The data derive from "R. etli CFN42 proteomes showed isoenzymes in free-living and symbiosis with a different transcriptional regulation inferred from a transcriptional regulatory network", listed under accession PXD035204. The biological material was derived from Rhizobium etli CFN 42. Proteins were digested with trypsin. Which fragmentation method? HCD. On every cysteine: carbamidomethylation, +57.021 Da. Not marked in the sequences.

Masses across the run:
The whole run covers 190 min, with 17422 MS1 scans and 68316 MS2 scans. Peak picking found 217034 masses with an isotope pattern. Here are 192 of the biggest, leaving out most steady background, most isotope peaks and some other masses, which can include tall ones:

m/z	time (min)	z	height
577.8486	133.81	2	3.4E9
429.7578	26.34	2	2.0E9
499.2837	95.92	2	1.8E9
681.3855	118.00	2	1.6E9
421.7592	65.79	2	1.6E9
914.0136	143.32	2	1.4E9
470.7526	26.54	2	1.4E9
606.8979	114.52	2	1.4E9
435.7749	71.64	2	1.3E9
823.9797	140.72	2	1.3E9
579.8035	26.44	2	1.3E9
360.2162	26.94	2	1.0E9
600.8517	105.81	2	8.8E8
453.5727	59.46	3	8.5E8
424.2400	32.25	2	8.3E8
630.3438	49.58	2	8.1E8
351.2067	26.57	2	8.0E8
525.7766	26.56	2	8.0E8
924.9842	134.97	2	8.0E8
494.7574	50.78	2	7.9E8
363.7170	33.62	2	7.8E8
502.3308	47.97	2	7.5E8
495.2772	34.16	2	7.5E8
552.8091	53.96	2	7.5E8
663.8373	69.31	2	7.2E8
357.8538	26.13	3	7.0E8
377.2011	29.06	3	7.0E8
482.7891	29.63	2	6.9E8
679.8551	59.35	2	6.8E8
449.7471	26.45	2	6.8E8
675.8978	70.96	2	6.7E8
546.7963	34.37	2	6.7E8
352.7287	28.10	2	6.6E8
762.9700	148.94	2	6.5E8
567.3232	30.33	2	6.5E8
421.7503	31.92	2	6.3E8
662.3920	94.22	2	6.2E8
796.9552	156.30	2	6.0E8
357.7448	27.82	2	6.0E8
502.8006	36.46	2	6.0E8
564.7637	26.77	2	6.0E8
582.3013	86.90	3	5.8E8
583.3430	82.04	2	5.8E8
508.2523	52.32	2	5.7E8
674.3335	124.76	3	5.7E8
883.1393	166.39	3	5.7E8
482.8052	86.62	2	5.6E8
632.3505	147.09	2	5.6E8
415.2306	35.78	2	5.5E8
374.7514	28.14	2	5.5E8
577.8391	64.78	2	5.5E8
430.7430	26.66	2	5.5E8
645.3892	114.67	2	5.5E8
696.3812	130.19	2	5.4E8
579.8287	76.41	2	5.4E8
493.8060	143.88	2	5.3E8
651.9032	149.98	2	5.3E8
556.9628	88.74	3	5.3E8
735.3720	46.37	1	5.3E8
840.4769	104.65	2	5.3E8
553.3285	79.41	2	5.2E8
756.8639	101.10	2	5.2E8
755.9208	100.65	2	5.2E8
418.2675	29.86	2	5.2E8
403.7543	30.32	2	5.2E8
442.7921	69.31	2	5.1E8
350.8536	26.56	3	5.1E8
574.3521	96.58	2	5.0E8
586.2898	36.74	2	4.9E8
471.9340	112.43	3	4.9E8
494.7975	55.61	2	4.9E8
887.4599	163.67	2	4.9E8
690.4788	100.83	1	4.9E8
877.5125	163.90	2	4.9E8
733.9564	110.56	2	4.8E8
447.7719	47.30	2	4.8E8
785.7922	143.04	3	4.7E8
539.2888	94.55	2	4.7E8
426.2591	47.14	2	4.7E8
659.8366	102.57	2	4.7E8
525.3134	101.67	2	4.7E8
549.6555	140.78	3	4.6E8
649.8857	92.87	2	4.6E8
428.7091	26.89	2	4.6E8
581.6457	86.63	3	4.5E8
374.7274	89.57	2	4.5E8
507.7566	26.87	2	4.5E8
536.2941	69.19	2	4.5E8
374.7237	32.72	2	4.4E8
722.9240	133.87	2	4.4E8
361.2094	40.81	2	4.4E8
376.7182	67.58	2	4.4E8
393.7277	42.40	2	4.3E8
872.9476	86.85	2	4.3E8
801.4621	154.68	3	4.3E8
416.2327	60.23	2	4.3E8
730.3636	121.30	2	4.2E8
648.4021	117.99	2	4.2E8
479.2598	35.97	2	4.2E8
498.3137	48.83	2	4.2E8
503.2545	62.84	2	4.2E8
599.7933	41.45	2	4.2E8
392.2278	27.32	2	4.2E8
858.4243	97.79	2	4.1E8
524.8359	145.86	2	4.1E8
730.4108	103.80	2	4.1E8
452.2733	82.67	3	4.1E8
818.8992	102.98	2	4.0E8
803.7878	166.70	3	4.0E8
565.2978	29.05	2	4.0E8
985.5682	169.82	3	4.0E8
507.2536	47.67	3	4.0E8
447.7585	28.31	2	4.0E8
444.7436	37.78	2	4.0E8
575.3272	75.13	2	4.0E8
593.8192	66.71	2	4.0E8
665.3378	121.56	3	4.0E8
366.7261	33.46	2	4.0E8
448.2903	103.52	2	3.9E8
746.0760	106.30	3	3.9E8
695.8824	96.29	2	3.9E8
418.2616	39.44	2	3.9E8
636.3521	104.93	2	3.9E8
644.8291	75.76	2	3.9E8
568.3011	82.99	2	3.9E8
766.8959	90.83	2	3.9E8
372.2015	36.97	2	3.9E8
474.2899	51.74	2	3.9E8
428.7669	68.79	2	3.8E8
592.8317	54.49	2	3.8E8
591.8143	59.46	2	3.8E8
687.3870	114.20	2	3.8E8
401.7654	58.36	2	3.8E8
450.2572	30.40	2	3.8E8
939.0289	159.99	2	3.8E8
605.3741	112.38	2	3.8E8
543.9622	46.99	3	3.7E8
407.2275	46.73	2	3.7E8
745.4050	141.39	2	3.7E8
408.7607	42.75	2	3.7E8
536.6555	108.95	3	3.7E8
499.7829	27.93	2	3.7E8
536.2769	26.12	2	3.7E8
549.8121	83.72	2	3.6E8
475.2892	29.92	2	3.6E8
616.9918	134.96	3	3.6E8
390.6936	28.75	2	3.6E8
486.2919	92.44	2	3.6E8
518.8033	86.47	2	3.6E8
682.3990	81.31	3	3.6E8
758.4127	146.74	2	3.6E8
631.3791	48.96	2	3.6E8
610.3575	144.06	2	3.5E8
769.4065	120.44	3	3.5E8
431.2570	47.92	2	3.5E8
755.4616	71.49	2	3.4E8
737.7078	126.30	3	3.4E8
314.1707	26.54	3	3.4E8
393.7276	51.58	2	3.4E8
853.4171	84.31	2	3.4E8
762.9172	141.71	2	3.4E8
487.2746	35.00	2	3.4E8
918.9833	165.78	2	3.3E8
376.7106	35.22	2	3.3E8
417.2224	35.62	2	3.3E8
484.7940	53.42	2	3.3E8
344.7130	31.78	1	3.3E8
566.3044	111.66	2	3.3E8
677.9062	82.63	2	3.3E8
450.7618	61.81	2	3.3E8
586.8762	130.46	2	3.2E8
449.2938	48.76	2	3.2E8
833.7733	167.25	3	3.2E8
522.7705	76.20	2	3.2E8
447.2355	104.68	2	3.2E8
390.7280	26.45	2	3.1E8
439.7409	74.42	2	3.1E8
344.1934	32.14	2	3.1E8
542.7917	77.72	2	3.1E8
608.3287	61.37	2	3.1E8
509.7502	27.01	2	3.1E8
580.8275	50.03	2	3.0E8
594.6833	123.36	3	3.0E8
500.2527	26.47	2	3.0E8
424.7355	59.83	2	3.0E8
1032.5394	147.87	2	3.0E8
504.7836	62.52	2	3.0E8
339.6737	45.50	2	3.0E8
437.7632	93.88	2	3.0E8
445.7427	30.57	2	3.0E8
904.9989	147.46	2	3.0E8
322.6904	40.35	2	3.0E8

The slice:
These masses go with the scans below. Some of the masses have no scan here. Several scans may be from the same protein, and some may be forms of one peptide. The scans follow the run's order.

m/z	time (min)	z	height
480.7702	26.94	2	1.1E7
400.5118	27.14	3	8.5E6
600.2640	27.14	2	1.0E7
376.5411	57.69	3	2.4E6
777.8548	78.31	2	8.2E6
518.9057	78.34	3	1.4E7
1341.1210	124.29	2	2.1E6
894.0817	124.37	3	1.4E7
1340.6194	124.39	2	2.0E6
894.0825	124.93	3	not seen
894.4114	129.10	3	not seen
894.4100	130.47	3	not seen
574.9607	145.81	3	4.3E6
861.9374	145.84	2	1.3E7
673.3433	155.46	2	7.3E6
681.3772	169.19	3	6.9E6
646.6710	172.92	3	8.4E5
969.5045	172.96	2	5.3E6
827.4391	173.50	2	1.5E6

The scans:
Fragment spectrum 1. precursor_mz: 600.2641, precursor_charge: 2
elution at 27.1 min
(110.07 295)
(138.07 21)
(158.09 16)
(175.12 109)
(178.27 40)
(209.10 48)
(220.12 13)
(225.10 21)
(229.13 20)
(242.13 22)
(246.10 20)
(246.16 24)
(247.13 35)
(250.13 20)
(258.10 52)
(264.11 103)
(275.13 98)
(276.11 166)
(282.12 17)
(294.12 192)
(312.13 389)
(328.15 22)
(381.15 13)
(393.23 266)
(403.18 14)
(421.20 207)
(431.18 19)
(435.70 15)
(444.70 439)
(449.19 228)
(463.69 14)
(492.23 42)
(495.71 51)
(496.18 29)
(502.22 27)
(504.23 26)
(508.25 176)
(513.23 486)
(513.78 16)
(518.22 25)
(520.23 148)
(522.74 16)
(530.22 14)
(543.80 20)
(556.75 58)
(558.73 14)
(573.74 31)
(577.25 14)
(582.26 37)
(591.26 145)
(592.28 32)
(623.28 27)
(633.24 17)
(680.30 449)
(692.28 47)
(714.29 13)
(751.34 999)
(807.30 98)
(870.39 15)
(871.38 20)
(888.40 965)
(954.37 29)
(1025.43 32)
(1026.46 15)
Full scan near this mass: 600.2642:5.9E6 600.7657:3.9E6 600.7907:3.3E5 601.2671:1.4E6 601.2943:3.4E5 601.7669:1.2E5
Assignments:
  175.12 y1
  246.16 y2
  393.23 y3
  508.25 y4
  623.28 y5
  680.30 y6
  751.34 y7
  888.40 y8
  444.70 y8++
  513.23 y9++
  556.75 y10++
  312.13 b3
  449.19 b4
  520.23 b5
  577.25 b6
  692.28 b7
  807.30 b8
  954.37 b9
  158.09 y1-NH3
  229.13 y2-NH3
  870.39 y8-H2O
  871.38 y8-NH3
  435.70 y8-H2O++
  504.23 y9-H2O++
  294.12 b3-H2O
  431.18 b4-H2O
  502.22 b5-H2O
  421.20 a4
  492.23 a5
  591.26 precursor-H2O++
  209.10 internal HA
  225.10 internal SH
  247.13 internal HH-CO
  275.13 internal HH
  381.15 internal HAGD
  403.18 internal HHAG
  110.07 imm H
Match: SSHHAGDDFAR
ID confidence: confident
Alternatives: none found
Protein: Lipoyl synthase (lipA, Q2K8V9)

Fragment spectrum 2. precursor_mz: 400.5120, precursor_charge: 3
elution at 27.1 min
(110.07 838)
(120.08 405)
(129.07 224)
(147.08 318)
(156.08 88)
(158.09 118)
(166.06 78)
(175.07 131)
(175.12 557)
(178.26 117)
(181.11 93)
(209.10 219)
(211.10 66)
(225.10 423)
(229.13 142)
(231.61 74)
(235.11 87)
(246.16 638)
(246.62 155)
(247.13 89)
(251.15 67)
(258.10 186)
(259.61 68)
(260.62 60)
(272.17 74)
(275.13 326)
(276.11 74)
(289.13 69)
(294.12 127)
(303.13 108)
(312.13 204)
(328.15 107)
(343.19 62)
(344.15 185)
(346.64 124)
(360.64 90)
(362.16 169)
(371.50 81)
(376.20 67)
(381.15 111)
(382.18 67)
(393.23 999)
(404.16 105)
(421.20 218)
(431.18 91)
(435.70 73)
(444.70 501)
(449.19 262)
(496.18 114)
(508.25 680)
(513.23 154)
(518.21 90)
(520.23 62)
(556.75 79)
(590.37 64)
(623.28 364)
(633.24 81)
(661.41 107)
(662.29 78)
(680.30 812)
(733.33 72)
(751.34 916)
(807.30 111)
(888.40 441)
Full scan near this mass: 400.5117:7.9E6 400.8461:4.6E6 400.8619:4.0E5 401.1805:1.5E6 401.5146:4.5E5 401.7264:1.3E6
Same neutral mass as scan 1, at another charge and at about the same time. Shared peaks include that scan's y4, y5, y6, y7, y8, y8++, y9++ and y10++.
Assignments:
  175.12 y1
  246.16 y2
  393.23 y3
  508.25 y4
  623.28 y5
  680.30 y6
  751.34 y7
  888.40 y8
  444.70 y8++
  513.23 y9++
  556.75 y10++
  371.50 y10+++
  175.07 b2
  312.13 b3
  449.19 b4
  225.10 b4++
  520.23 b5
  260.62 b5++
  289.13 b6++
  346.64 b7++
  807.30 b8
  404.16 b8++
  158.09 y1-NH3
  229.13 y2-NH3
  376.20 y3-NH3
  662.29 y6-H2O
  733.33 y7-H2O
  435.70 y8-H2O++
  294.12 b3-H2O
  431.18 b4-H2O
  147.08 a2
  421.20 a4
  129.07 internal AG
  181.11 internal HA-CO
  209.10 internal HA
  247.13 internal HH-CO
  275.13 internal HH
  344.15 internal SHH-H2O
  362.16 internal SHH
  381.15 internal HAGD
  110.07 imm H
  120.08 imm F
Match: SSHHAGDDFAR
ID confidence: confident
Alternatives: none found
Protein: Lipoyl synthase (lipA, Q2K8V9)

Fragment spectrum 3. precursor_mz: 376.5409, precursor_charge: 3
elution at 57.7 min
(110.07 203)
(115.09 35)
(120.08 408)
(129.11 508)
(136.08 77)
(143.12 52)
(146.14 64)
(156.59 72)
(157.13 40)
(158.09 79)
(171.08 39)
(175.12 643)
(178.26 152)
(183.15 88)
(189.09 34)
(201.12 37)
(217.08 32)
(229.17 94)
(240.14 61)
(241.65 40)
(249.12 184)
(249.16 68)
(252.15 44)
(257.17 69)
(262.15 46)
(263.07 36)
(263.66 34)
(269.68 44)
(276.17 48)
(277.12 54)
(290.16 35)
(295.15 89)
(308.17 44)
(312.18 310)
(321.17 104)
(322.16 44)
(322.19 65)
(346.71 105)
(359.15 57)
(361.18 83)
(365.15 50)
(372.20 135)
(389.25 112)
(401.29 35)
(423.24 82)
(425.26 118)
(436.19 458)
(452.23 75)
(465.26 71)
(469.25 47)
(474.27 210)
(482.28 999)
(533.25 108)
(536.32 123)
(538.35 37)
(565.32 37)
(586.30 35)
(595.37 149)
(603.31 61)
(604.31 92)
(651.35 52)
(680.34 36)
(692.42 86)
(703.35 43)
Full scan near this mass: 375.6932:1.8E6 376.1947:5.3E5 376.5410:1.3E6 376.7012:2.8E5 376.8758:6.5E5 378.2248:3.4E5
Assignments:
  175.12 y1
  312.18 y2
  156.59 y2++
  425.26 y3
  263.66 y4++
  703.35 b6
  158.09 y1-NH3
  295.15 y2-NH3
  372.20 y6-NH3++
  423.24 internal ATIH
  110.07 imm H
  136.08 imm Y
Match: RPNYATIHR
ID confidence: tentative
Alternatives: none found
Protein: Insertion sequence ATP-binding protein (RHE_PA00124, Q2K2K8), if the peptide is right

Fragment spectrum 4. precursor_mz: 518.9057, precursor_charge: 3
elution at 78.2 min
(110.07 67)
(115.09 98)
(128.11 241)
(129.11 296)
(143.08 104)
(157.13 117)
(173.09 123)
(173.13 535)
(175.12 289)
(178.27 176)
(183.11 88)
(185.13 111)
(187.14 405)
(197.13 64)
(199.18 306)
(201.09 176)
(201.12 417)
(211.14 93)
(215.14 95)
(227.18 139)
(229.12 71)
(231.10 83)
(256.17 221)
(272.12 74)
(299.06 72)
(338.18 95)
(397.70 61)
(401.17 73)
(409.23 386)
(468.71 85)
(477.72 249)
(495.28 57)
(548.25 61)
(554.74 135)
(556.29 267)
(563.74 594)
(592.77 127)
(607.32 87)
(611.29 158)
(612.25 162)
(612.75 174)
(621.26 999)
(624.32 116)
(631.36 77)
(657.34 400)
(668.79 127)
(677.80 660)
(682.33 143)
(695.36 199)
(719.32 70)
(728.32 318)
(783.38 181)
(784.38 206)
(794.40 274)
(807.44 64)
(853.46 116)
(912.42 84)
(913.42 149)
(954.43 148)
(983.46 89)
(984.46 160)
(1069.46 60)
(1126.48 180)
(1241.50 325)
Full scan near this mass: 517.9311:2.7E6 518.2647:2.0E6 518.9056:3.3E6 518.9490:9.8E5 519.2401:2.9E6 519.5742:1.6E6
Assignments:
  175.12 y1
  338.18 y2
  556.29 y4
  657.34 y5
  794.40 y6
  397.70 y6++
  954.43 y7
  477.72 y7++
  1069.46 y8
  1126.48 y9
  563.74 y9++
  1241.50 y10
  621.26 y10++
  677.80 y11++
  728.32 y12++
  201.12 b2
  468.71 y7-H2O++
  554.74 y9-H2O++
  612.25 y10-H2O++
  668.79 y11-H2O++
  719.32 y12-H2O++
  183.11 b2-H2O
  173.13 a2
  187.14 internal TI-CO
  197.13 internal TI-H2O
  215.14 internal TI
  229.12 internal ID
  401.17 internal IDGD
  110.07 imm H
  612.75 y10-H2O++ isotope
Match: VTIDGDCHTFAYR
ID confidence: confident
Alternatives: none found
Protein: Probable sugar ABC transporter, substrate-binding protein (RHE_PC00103, Q2K1E9)
Likely co-fragmented peptide: AALLAEAETASDPHR [z=3] - b2 143.08, b3 256.17, y3 409.23, y5 611.29, y6 682.33, y7 783.38, y8 912.42, y9 983.46

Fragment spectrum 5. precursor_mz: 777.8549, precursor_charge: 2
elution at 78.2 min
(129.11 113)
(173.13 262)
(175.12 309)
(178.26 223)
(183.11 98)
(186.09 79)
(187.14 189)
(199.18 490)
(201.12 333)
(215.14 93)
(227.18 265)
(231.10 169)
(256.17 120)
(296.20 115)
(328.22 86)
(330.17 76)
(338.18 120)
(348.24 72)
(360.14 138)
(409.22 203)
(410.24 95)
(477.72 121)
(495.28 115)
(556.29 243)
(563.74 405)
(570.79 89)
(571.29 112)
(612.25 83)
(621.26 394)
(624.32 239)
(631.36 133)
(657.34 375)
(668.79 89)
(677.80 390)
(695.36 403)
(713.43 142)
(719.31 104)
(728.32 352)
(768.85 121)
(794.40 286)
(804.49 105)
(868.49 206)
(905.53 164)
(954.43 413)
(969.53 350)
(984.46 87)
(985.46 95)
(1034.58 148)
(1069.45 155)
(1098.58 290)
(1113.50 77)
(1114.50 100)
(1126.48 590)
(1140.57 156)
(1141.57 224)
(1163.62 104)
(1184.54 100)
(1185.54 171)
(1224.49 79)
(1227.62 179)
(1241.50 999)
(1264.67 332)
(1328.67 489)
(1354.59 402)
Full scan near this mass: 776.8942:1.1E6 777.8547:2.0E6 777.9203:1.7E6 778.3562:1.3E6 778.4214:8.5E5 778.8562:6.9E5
The same neutral mass as scan 4, at another charge and at about the same time. Recurring here: scan 4's y7++, y8, y9, y9++, y10, y10++, y11++ and y12++.
Assignments:
  175.12 y1
  338.18 y2
  409.22 y3
  556.29 y4
  657.34 y5
  794.40 y6
  954.43 y7
  477.72 y7++
  1069.45 y8
  1126.48 y9
  563.74 y9++
  1241.50 y10
  621.26 y10++
  1354.59 y11
  677.80 y11++
  728.32 y12++
  201.12 b2
  612.25 y10-H2O++
  668.79 y11-H2O++
  719.31 y12-H2O++
  183.11 b2-H2O
  296.20 b3-H2O
  173.13 a2
  768.85 precursor-H2O++
  187.14 internal TI-CO
  215.14 internal TI
  330.17 internal TID
Match: VTIDGDCHTFAYR
ID confidence: confident
Alternatives: none found
Protein: Probable sugar ABC transporter, substrate-binding protein (RHE_PC00103, Q2K1E9)

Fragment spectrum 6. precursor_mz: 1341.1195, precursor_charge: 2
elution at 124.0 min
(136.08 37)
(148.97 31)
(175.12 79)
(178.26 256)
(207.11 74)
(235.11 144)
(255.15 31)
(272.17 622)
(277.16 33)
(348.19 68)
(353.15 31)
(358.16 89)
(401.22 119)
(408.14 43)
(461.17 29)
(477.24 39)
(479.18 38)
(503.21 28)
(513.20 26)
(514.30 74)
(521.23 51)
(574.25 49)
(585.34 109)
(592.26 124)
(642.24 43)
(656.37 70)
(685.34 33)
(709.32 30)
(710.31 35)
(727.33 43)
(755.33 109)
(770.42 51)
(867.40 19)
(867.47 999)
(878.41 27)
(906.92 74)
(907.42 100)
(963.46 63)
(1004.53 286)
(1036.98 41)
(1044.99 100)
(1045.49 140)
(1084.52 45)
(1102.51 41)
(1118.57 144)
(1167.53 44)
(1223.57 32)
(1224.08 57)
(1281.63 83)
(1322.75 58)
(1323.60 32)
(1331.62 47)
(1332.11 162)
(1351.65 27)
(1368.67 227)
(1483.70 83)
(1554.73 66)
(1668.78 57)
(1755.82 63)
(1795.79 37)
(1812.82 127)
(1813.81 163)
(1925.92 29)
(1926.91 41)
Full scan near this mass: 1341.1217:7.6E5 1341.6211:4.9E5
Assignments:
  175.12 y1
  272.17 y2
  401.22 y3
  514.30 y4
  585.34 y5
  656.37 y6
  770.42 y7
  867.47 y8
  1004.53 y9
  1118.57 y10
  1281.63 y11
  1368.67 y12
  1483.70 y13
  1554.73 y14
  1668.78 y15
  1755.82 y16
  878.41 y16++
  1812.82 y17
  906.92 y17++
  1925.92 y18
  963.46 y18++
  1044.99 y19++
  1102.51 y20++
  1223.57 y22++
  235.11 b2
  348.19 b3
  477.24 b4
  592.26 b5
  755.33 b6
  255.15 y2-NH3
  1351.65 y12-NH3
  574.25 b5-H2O
  907.42 b8-H2O
  207.11 a2
  727.33 a6
  1331.62 precursor-H2O++
  1332.11 precursor-NH3++
  277.16 internal YI
  358.16 internal IED
  408.14 internal EDY
  521.23 internal YIED
  136.08 imm Y
  1045.49 y19++ isotope
  1813.81 y17 isotope
  1926.91 y18 isotope
Match: AYIEDYLGSNADSYNHPNAAIEPR via the M+1 peak
ID confidence: confident
Alternatives: none found
Protein: Probable sugar ABC transporter, substrate-binding protein (RHE_PC00103, Q2K1E9)

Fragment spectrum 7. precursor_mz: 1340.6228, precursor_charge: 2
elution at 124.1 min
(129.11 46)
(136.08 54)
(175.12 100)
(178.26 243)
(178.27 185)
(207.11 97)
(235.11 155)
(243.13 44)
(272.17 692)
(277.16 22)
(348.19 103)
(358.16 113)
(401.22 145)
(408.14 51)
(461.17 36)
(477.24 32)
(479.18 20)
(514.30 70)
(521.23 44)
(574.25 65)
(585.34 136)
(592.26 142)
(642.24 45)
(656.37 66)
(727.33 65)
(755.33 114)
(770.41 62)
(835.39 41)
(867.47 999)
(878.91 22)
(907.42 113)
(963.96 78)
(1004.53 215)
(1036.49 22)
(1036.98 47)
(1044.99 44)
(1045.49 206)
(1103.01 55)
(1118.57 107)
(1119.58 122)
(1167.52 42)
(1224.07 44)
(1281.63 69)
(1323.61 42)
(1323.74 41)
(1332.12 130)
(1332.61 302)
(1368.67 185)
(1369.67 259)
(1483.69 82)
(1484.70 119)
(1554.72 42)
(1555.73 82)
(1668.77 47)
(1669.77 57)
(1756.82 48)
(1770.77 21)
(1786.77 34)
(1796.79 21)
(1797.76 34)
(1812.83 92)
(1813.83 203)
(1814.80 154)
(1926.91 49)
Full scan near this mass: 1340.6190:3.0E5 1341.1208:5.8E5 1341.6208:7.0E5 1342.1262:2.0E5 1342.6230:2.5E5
Assignments:
  175.12 y1
  272.17 y2
  401.22 y3
  514.30 y4
  585.34 y5
  656.37 y6
  770.41 y7
  867.47 y8
  1004.53 y9
  1118.57 y10
  1281.63 y11
  1368.67 y12
  1483.69 y13
  1554.72 y14
  1668.77 y15
  1812.83 y17
  1044.99 y19++
  235.11 b2
  348.19 b3
  477.24 b4
  592.26 b5
  755.33 b6
  1036.49 y19-NH3++
  574.25 b5-H2O
  907.42 b8-H2O
  207.11 a2
  727.33 a6
  1332.12 precursor-NH3++
  243.13 internal IE
  277.16 internal YI
  358.16 internal IED
  408.14 internal EDY
  521.23 internal YIED
  136.08 imm Y
  1036.98 y19-NH3++ isotope
  1119.58 y10 isotope
  1332.61 precursor-NH3++ isotope
  1369.67 y12 isotope
  1484.70 y13 isotope
  1669.77 y15 isotope
Match: AYIEDYLGSNADSYNHPNAAIEPR
ID confidence: confident
Alternatives: none found
Protein: Probable sugar ABC transporter, substrate-binding protein (RHE_PC00103, Q2K1E9)

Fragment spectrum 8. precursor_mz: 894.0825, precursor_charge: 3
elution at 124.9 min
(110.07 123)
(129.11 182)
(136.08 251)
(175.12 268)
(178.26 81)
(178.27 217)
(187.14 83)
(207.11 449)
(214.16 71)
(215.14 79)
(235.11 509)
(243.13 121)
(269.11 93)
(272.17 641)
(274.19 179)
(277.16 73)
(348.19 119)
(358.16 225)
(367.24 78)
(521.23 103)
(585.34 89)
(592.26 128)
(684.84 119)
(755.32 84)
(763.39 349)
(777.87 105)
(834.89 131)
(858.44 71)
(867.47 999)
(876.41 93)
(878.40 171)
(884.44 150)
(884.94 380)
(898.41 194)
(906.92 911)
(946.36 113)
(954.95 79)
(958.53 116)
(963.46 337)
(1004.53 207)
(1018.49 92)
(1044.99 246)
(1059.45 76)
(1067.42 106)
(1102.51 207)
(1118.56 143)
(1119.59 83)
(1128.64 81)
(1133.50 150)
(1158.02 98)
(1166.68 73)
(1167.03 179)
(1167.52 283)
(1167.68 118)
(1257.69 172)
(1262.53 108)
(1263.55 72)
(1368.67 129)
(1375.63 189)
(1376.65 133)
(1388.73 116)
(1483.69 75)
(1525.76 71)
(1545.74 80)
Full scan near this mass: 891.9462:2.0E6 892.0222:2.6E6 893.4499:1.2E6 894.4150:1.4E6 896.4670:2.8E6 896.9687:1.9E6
The same neutral mass as scan 7, at another charge. The peaks in common include that scan's y2, y5, y8, y9, y10, y12, y13 and y19++.
Assignments:
  175.12 y1
  272.17 y2
  585.34 y5
  867.47 y8
  1004.53 y9
  1118.56 y10
  1368.67 y12
  684.84 y12++
  1483.69 y13
  777.87 y14++
  834.89 y15++
  878.40 y16++
  906.92 y17++
  963.46 y18++
  1044.99 y19++
  1102.51 y20++
  1167.03 y21++
  235.11 b2
  348.19 b3
  592.26 b5
  755.32 b6
  898.41 y17-NH3++
  954.95 y18-NH3++
  1158.02 y21-H2O++
  207.11 a2
  215.14 internal IE-CO
  243.13 internal IE
  277.16 internal YI
  358.16 internal IED
  521.23 internal YIED
  110.07 imm H
  136.08 imm Y
  1167.52 y21++ isotope
Match: AYIEDYLGSNADSYNHPNAAIEPR
ID confidence: confident
Alternatives: none found
Protein: Probable sugar ABC transporter, substrate-binding protein (RHE_PC00103, Q2K1E9)

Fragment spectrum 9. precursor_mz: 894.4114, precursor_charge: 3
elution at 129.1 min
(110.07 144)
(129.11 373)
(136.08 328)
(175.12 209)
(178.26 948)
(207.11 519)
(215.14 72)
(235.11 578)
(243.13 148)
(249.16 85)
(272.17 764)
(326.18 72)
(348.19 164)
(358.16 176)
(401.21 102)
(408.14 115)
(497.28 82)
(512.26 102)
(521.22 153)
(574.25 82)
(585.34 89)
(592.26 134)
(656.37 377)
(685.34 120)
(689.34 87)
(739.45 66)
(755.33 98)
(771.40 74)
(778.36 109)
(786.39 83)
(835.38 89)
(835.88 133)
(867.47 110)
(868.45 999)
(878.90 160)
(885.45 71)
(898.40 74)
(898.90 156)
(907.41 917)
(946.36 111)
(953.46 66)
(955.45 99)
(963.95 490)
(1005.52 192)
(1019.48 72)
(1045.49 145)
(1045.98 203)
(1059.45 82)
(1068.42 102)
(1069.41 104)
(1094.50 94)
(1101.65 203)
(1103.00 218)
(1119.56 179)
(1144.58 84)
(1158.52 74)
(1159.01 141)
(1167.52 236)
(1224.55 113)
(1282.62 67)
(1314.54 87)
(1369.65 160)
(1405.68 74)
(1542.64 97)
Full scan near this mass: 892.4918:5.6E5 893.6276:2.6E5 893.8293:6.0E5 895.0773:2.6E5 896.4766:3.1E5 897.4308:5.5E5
Relative to scan 7, the neutral mass is about 0.98 Da heavier. The peaks in common include that scan's b3, b5, b6, y1, y2, y3, y5 and y6. Shifted by that mass: that scan's y7 to 771.40, y8 to 868.45, y9 to 1005.52, y10 to 1119.56, y11 to 1282.62.
Assignments:
  175.12 y1
  272.17 y2
  401.21 y3
  585.34 y5
  656.37 y6
  771.40 y7
  868.45 y8
  1005.52 y9
  1119.56 y10
  1282.62 y11
  1369.65 y12
  685.34 y12++
  778.36 y14++
  835.38 y15++
  878.90 y16++
  907.41 y17++
  963.95 y18++
  1045.49 y19++
  1103.00 y20++
  1167.52 y21++
  235.11 b2
  348.19 b3
  592.26 b5
  755.33 b6
  898.40 y17-H2O++
  898.90 y17-NH3++
  1158.52 y21-H2O++
  1159.01 y21-NH3++
  574.25 b5-H2O
  207.11 a2
  215.14 internal IE-CO
  243.13 internal IE
  358.16 internal IED
  408.14 internal EDY
  521.22 internal YIED
  110.07 imm H
  136.08 imm Y
  835.88 y15++ isotope
Match: AYIEDYLGSNADSYNHPN(+0.98)AAIEPR
ID confidence: confident
Alternatives: none found
Protein: Probable sugar ABC transporter, substrate-binding protein (RHE_PC00103, Q2K1E9)

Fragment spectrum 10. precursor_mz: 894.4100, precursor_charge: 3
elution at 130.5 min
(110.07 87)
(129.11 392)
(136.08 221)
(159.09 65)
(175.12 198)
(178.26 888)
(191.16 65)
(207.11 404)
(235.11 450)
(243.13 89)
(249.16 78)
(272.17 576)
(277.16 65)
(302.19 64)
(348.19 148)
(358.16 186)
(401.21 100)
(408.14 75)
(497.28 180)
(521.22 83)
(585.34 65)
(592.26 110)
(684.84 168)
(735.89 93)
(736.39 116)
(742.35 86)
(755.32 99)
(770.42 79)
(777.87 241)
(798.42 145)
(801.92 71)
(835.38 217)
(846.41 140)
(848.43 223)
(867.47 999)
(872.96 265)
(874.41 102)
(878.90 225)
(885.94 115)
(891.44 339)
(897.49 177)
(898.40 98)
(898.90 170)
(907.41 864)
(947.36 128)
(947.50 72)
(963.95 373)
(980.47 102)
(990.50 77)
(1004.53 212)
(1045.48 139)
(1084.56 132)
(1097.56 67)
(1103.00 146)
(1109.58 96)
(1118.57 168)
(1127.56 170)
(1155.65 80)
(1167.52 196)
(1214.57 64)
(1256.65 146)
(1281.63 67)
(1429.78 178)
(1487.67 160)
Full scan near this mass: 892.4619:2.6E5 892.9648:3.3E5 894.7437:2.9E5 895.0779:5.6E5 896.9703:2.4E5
Same precursor as scan 9. A modification may sit on another residue here, which would move the fragments between the two sites. Recurring here: scan 9's y5, y15++, y16++, y17++, y18++, y19++, y20++ and y21++.
Assignments:
  175.12 y1
  272.17 y2
  401.21 y3
  585.34 y5
  770.42 y7
  867.47 y8
  1004.53 y9
  1118.57 y10
  1281.63 y11
  684.84 y12++
  742.35 y13++
  777.87 y14++
  835.38 y15++
  878.90 y16++
  907.41 y17++
  963.95 y18++
  1045.48 y19++
  1103.00 y20++
  1167.52 y21++
  235.11 b2
  348.19 b3
  592.26 b5
  755.32 b6
  898.40 y17-H2O++
  898.90 y17-NH3++
  207.11 a2
  243.13 internal IE
  249.16 internal YI-CO
  277.16 internal YI
  358.16 internal IED
  408.14 internal EDY
  521.22 internal YIED
  110.07 imm H
  136.08 imm Y
Match: AYIEDYLGSN(+0.98)ADSYNHPNAAIEPR
ID confidence: confident
Alternatives: none found
Protein: Probable sugar ABC transporter, substrate-binding protein (RHE_PC00103, Q2K1E9)

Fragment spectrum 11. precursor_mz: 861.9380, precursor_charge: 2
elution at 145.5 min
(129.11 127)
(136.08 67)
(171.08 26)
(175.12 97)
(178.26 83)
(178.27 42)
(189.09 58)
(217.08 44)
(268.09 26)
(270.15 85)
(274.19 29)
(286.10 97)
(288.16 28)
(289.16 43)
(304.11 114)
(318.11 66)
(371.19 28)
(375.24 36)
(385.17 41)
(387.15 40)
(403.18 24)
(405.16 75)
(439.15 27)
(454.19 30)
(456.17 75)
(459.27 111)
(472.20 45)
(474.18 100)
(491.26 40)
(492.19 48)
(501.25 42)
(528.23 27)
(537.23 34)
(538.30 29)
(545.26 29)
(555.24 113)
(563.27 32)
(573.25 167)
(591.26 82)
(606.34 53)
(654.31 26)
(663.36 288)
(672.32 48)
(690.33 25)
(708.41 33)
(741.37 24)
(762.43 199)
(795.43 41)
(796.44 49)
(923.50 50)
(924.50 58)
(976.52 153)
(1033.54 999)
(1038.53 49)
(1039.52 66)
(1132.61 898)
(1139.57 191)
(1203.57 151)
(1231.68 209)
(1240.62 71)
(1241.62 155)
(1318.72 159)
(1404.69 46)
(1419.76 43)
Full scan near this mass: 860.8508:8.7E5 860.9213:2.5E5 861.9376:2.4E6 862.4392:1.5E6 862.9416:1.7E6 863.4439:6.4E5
Assignments:
  175.12 y1
  289.16 y2
  459.27 y4
  606.34 y5
  663.36 y6
  762.43 y7
  976.52 y9
  1033.54 y10
  1132.61 y11
  1231.68 y12
  1318.72 y13
  1419.76 y14
  189.09 b2
  304.11 b3
  405.16 b4
  492.19 b5
  591.26 b6
  690.33 b7
  171.08 b2-H2O
  286.10 b3-H2O
  387.15 b4-H2O
  474.18 b5-H2O
  573.25 b6-H2O
  672.32 b7-H2O
  563.27 a6
  217.08 internal DT
  270.15 internal TSV-H2O
  288.16 internal TSV
  371.19 internal VVGD
  403.18 internal DTSV
Match: TSDTSVVGDVVGFGINR
ID confidence: confident
Alternatives: none found
Protein: Probable sugar ABC transporter, substrate-binding protein (RHE_PC00103, Q2K1E9)

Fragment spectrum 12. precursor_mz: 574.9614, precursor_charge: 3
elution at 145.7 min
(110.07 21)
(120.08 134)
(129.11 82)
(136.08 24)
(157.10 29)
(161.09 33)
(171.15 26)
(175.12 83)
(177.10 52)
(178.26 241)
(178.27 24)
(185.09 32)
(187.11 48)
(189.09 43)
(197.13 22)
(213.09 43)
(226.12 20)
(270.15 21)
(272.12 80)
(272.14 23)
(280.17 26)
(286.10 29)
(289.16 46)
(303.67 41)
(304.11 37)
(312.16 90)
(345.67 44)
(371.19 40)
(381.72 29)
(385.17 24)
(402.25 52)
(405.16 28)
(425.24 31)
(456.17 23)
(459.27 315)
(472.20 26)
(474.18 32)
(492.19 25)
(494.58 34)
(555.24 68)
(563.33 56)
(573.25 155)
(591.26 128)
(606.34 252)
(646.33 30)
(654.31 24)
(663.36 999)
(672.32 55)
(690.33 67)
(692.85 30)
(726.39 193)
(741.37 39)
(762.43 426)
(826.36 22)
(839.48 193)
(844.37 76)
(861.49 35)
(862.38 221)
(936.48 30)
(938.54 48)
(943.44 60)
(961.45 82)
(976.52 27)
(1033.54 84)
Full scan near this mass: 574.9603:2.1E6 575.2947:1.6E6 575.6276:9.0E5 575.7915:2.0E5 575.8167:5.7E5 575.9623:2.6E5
Same neutral mass as scan 11, at another charge and at about the same time. Shared peaks include that scan's y1, y2, y4, y5, y6, y7, y9 and y10.
Assignments:
  175.12 y1
  289.16 y2
  402.25 y3
  459.27 y4
  606.34 y5
  303.67 y5++
  663.36 y6
  762.43 y7
  381.72 y7++
  861.49 y8
  976.52 y9
  1033.54 y10
  189.09 b2
  304.11 b3
  405.16 b4
  492.19 b5
  591.26 b6
  690.33 b7
  862.38 b9
  961.45 b10
  272.14 y2-NH3
  646.33 y6-NH3
  286.10 b3-H2O
  474.18 b5-H2O
  573.25 b6-H2O
  672.32 b7-H2O
  844.37 b9-H2O
  943.44 b10-H2O
  161.09 a2
  157.10 internal VG
  187.11 internal SV
  272.12 internal VGD
  371.19 internal VVGD
  120.08 imm F
Match: TSDTSVVGDVVGFGINR
ID confidence: confident
Alternatives: none found
Protein: Probable sugar ABC transporter, substrate-binding protein (RHE_PC00103, Q2K1E9)

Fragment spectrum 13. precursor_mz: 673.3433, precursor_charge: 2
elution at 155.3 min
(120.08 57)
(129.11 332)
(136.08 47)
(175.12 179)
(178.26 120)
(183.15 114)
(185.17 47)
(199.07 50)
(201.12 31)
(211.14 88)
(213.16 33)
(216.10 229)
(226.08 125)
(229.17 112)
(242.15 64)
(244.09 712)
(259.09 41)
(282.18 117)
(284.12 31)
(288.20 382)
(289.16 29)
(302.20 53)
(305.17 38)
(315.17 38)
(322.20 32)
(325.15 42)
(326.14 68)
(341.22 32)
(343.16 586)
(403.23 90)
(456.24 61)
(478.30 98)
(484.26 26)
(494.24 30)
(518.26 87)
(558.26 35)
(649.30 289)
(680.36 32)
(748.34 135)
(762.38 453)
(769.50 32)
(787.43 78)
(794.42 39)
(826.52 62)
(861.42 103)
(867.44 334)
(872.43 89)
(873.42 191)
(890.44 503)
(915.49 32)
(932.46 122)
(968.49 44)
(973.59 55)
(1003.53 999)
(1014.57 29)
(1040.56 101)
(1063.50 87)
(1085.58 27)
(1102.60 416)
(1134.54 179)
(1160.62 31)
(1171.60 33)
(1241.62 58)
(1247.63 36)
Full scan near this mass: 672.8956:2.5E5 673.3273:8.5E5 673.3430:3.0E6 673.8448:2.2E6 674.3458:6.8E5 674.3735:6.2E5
Assignments:
  175.12 y1
  288.20 y2
  403.23 y3
  518.26 y4
  649.30 y5
  325.15 y5++
  762.38 y6
  890.44 y7
  1003.53 y8
  1102.60 y9
  244.09 b2
  343.16 b3
  456.24 b4
  872.43 y7-H2O
  873.42 y7-NH3
  1085.58 y9-NH3
  226.08 b2-H2O
  326.14 b3-NH3
  680.36 b6-NH3
  216.10 a2
  315.17 a3
  185.17 internal VL-CO
  213.16 internal VL
  242.15 internal LQ
  341.22 internal VLQ
Match: NEVLQLMDDLR
ID confidence: confident
Alternatives: none found
Protein: Lipoyl synthase (lipA, Q2K8V9)

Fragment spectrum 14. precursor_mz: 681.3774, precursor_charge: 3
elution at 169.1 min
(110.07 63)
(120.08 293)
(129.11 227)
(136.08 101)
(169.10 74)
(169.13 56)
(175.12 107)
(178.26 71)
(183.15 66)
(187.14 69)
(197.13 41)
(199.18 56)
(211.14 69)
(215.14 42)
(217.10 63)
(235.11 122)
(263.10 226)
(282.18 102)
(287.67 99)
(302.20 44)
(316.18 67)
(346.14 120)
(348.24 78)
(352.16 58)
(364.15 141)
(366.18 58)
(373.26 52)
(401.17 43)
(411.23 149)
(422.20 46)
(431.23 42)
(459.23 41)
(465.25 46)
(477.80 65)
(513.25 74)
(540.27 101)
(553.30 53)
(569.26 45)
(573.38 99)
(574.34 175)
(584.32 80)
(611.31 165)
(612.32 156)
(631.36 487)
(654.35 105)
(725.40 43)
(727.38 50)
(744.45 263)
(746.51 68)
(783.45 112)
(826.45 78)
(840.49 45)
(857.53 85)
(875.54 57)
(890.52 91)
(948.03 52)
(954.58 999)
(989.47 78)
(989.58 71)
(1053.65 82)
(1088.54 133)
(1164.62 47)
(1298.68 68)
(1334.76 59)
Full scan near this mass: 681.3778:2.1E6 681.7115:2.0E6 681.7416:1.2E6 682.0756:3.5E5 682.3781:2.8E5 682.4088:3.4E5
Assignments: no ion series assigned
Match: not identified

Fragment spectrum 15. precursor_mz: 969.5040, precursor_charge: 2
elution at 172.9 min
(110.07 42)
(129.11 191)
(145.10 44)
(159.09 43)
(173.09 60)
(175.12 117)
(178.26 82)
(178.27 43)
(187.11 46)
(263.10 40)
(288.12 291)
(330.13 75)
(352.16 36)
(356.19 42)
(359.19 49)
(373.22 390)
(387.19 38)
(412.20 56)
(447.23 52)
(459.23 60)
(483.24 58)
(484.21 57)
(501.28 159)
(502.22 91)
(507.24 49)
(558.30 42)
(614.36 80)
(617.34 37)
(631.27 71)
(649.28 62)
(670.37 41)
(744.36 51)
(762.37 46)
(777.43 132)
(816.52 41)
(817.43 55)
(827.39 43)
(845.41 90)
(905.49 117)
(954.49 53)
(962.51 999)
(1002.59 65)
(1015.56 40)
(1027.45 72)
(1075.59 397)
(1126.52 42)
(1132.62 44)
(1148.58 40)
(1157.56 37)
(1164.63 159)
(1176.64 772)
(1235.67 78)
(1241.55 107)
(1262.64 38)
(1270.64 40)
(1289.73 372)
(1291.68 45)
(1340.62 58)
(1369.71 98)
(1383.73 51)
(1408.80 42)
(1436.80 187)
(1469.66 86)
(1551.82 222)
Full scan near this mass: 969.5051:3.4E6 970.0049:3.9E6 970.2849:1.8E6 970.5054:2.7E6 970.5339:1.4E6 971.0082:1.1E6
Assignments:
  175.12 y1
  373.22 y3
  501.28 y4
  614.36 y5
  777.43 y6
  905.49 y7
  962.51 y8
  1075.59 y9
  1176.64 y10
  1289.73 y11
  1436.80 y12
  1551.82 y13
  173.09 b2
  288.12 b3
  387.19 b4
  502.22 b5
  649.28 b6
  762.37 b7
  356.19 y3-NH3
  817.43 y14-NH3++
  484.21 b5-H2O
  631.27 b6-H2O
  744.36 b7-H2O
  845.41 b8-H2O
  145.10 a2
  359.19 a4
  263.10 internal DF
  330.13 internal DVD
Match: TADVDFLTIGQYLQPTR
ID confidence: confident
Alternatives: none found
Protein: Lipoyl synthase (lipA, Q2K8V9)
Likely co-fragmented peptide: GNPTVEVDVYLEDGSMGR [z=2] - y5 507.24, y9 1027.45, y10 1126.52, y11 1241.55, y12 1340.62, y13 1469.66

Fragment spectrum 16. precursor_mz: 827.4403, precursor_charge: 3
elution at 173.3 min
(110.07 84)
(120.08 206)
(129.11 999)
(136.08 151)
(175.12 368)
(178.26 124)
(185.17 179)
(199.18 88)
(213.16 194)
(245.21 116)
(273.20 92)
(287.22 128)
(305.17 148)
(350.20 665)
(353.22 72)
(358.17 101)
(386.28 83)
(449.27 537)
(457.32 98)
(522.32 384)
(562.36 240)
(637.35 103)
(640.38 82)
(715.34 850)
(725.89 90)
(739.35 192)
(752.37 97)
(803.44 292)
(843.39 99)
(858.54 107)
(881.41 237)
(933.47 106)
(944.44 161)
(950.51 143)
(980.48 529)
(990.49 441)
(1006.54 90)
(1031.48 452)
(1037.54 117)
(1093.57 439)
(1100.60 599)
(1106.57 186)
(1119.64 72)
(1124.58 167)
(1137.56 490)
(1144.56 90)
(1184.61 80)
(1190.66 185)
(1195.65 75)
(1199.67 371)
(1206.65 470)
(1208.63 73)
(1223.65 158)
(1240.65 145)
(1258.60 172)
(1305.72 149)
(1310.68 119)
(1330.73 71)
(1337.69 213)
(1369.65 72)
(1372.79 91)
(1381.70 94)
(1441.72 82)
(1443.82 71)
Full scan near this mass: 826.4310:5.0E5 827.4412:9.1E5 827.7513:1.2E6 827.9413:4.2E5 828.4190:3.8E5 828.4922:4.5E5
Assignments: no ion series assigned
Match: not identified

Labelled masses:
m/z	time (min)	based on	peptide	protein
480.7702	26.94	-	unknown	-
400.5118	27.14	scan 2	SSHHAGDDFAR	lipA
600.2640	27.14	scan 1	SSHHAGDDFAR	lipA
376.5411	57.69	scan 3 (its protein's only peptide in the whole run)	RPNYATIHR (only a guess)	Insertion sequence ATP-binding protein (Q2K2K8), if the peptide is right (rests on one peptide)
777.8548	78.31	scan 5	VTIDGDCHTFAYR	Probable sugar ABC transporter, substrate-binding protein (Q2K1E9)
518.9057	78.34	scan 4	VTIDGDCHTFAYR	Probable sugar ABC transporter, substrate-binding protein (Q2K1E9)
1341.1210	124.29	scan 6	AYIEDYLGSNADSYNHPNAAIEPR via the M+1 peak	Probable sugar ABC transporter, substrate-binding protein (Q2K1E9)
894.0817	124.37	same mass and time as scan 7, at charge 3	AYIEDYLGSNADSYNHPNAAIEPR	Probable sugar ABC transporter, substrate-binding protein (Q2K1E9)
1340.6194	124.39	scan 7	AYIEDYLGSNADSYNHPNAAIEPR	Probable sugar ABC transporter, substrate-binding protein (Q2K1E9)
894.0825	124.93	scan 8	AYIEDYLGSNADSYNHPNAAIEPR	Probable sugar ABC transporter, substrate-binding protein (Q2K1E9)
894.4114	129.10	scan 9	AYIEDYLGSNADSYNHPN(+0.98)AAIEPR	Probable sugar ABC transporter, substrate-binding protein (Q2K1E9)
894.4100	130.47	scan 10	AYIEDYLGSN(+0.98)ADSYNHPNAAIEPR	Probable sugar ABC transporter, substrate-binding protein (Q2K1E9)
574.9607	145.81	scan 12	TSDTSVVGDVVGFGINR	Probable sugar ABC transporter, substrate-binding protein (Q2K1E9)
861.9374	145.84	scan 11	TSDTSVVGDVVGFGINR	Probable sugar ABC transporter, substrate-binding protein (Q2K1E9)
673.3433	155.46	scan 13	NEVLQLMDDLR	lipA
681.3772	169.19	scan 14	unknown	-
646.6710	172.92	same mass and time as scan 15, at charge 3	TADVDFLTIGQYLQPTR	lipA
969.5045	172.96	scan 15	TADVDFLTIGQYLQPTR	lipA
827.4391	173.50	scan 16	unknown	-

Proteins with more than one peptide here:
- Scans 1, 2, 13 and 15: 3 peptides of Lipoyl synthase (lipA, Q2K8V9). These scans cover residues 235-262 and 299-309 of its 323 residues.
- Scans 4, 5, 6, 7, 8, 9, 10, 11 and 12: 3 peptides of Probable sugar ABC transporter, substrate-binding protein (RHE_PC00103, Q2K1E9). These scans cover residues 202-214, 358-374 and 464-487 of its 546 residues.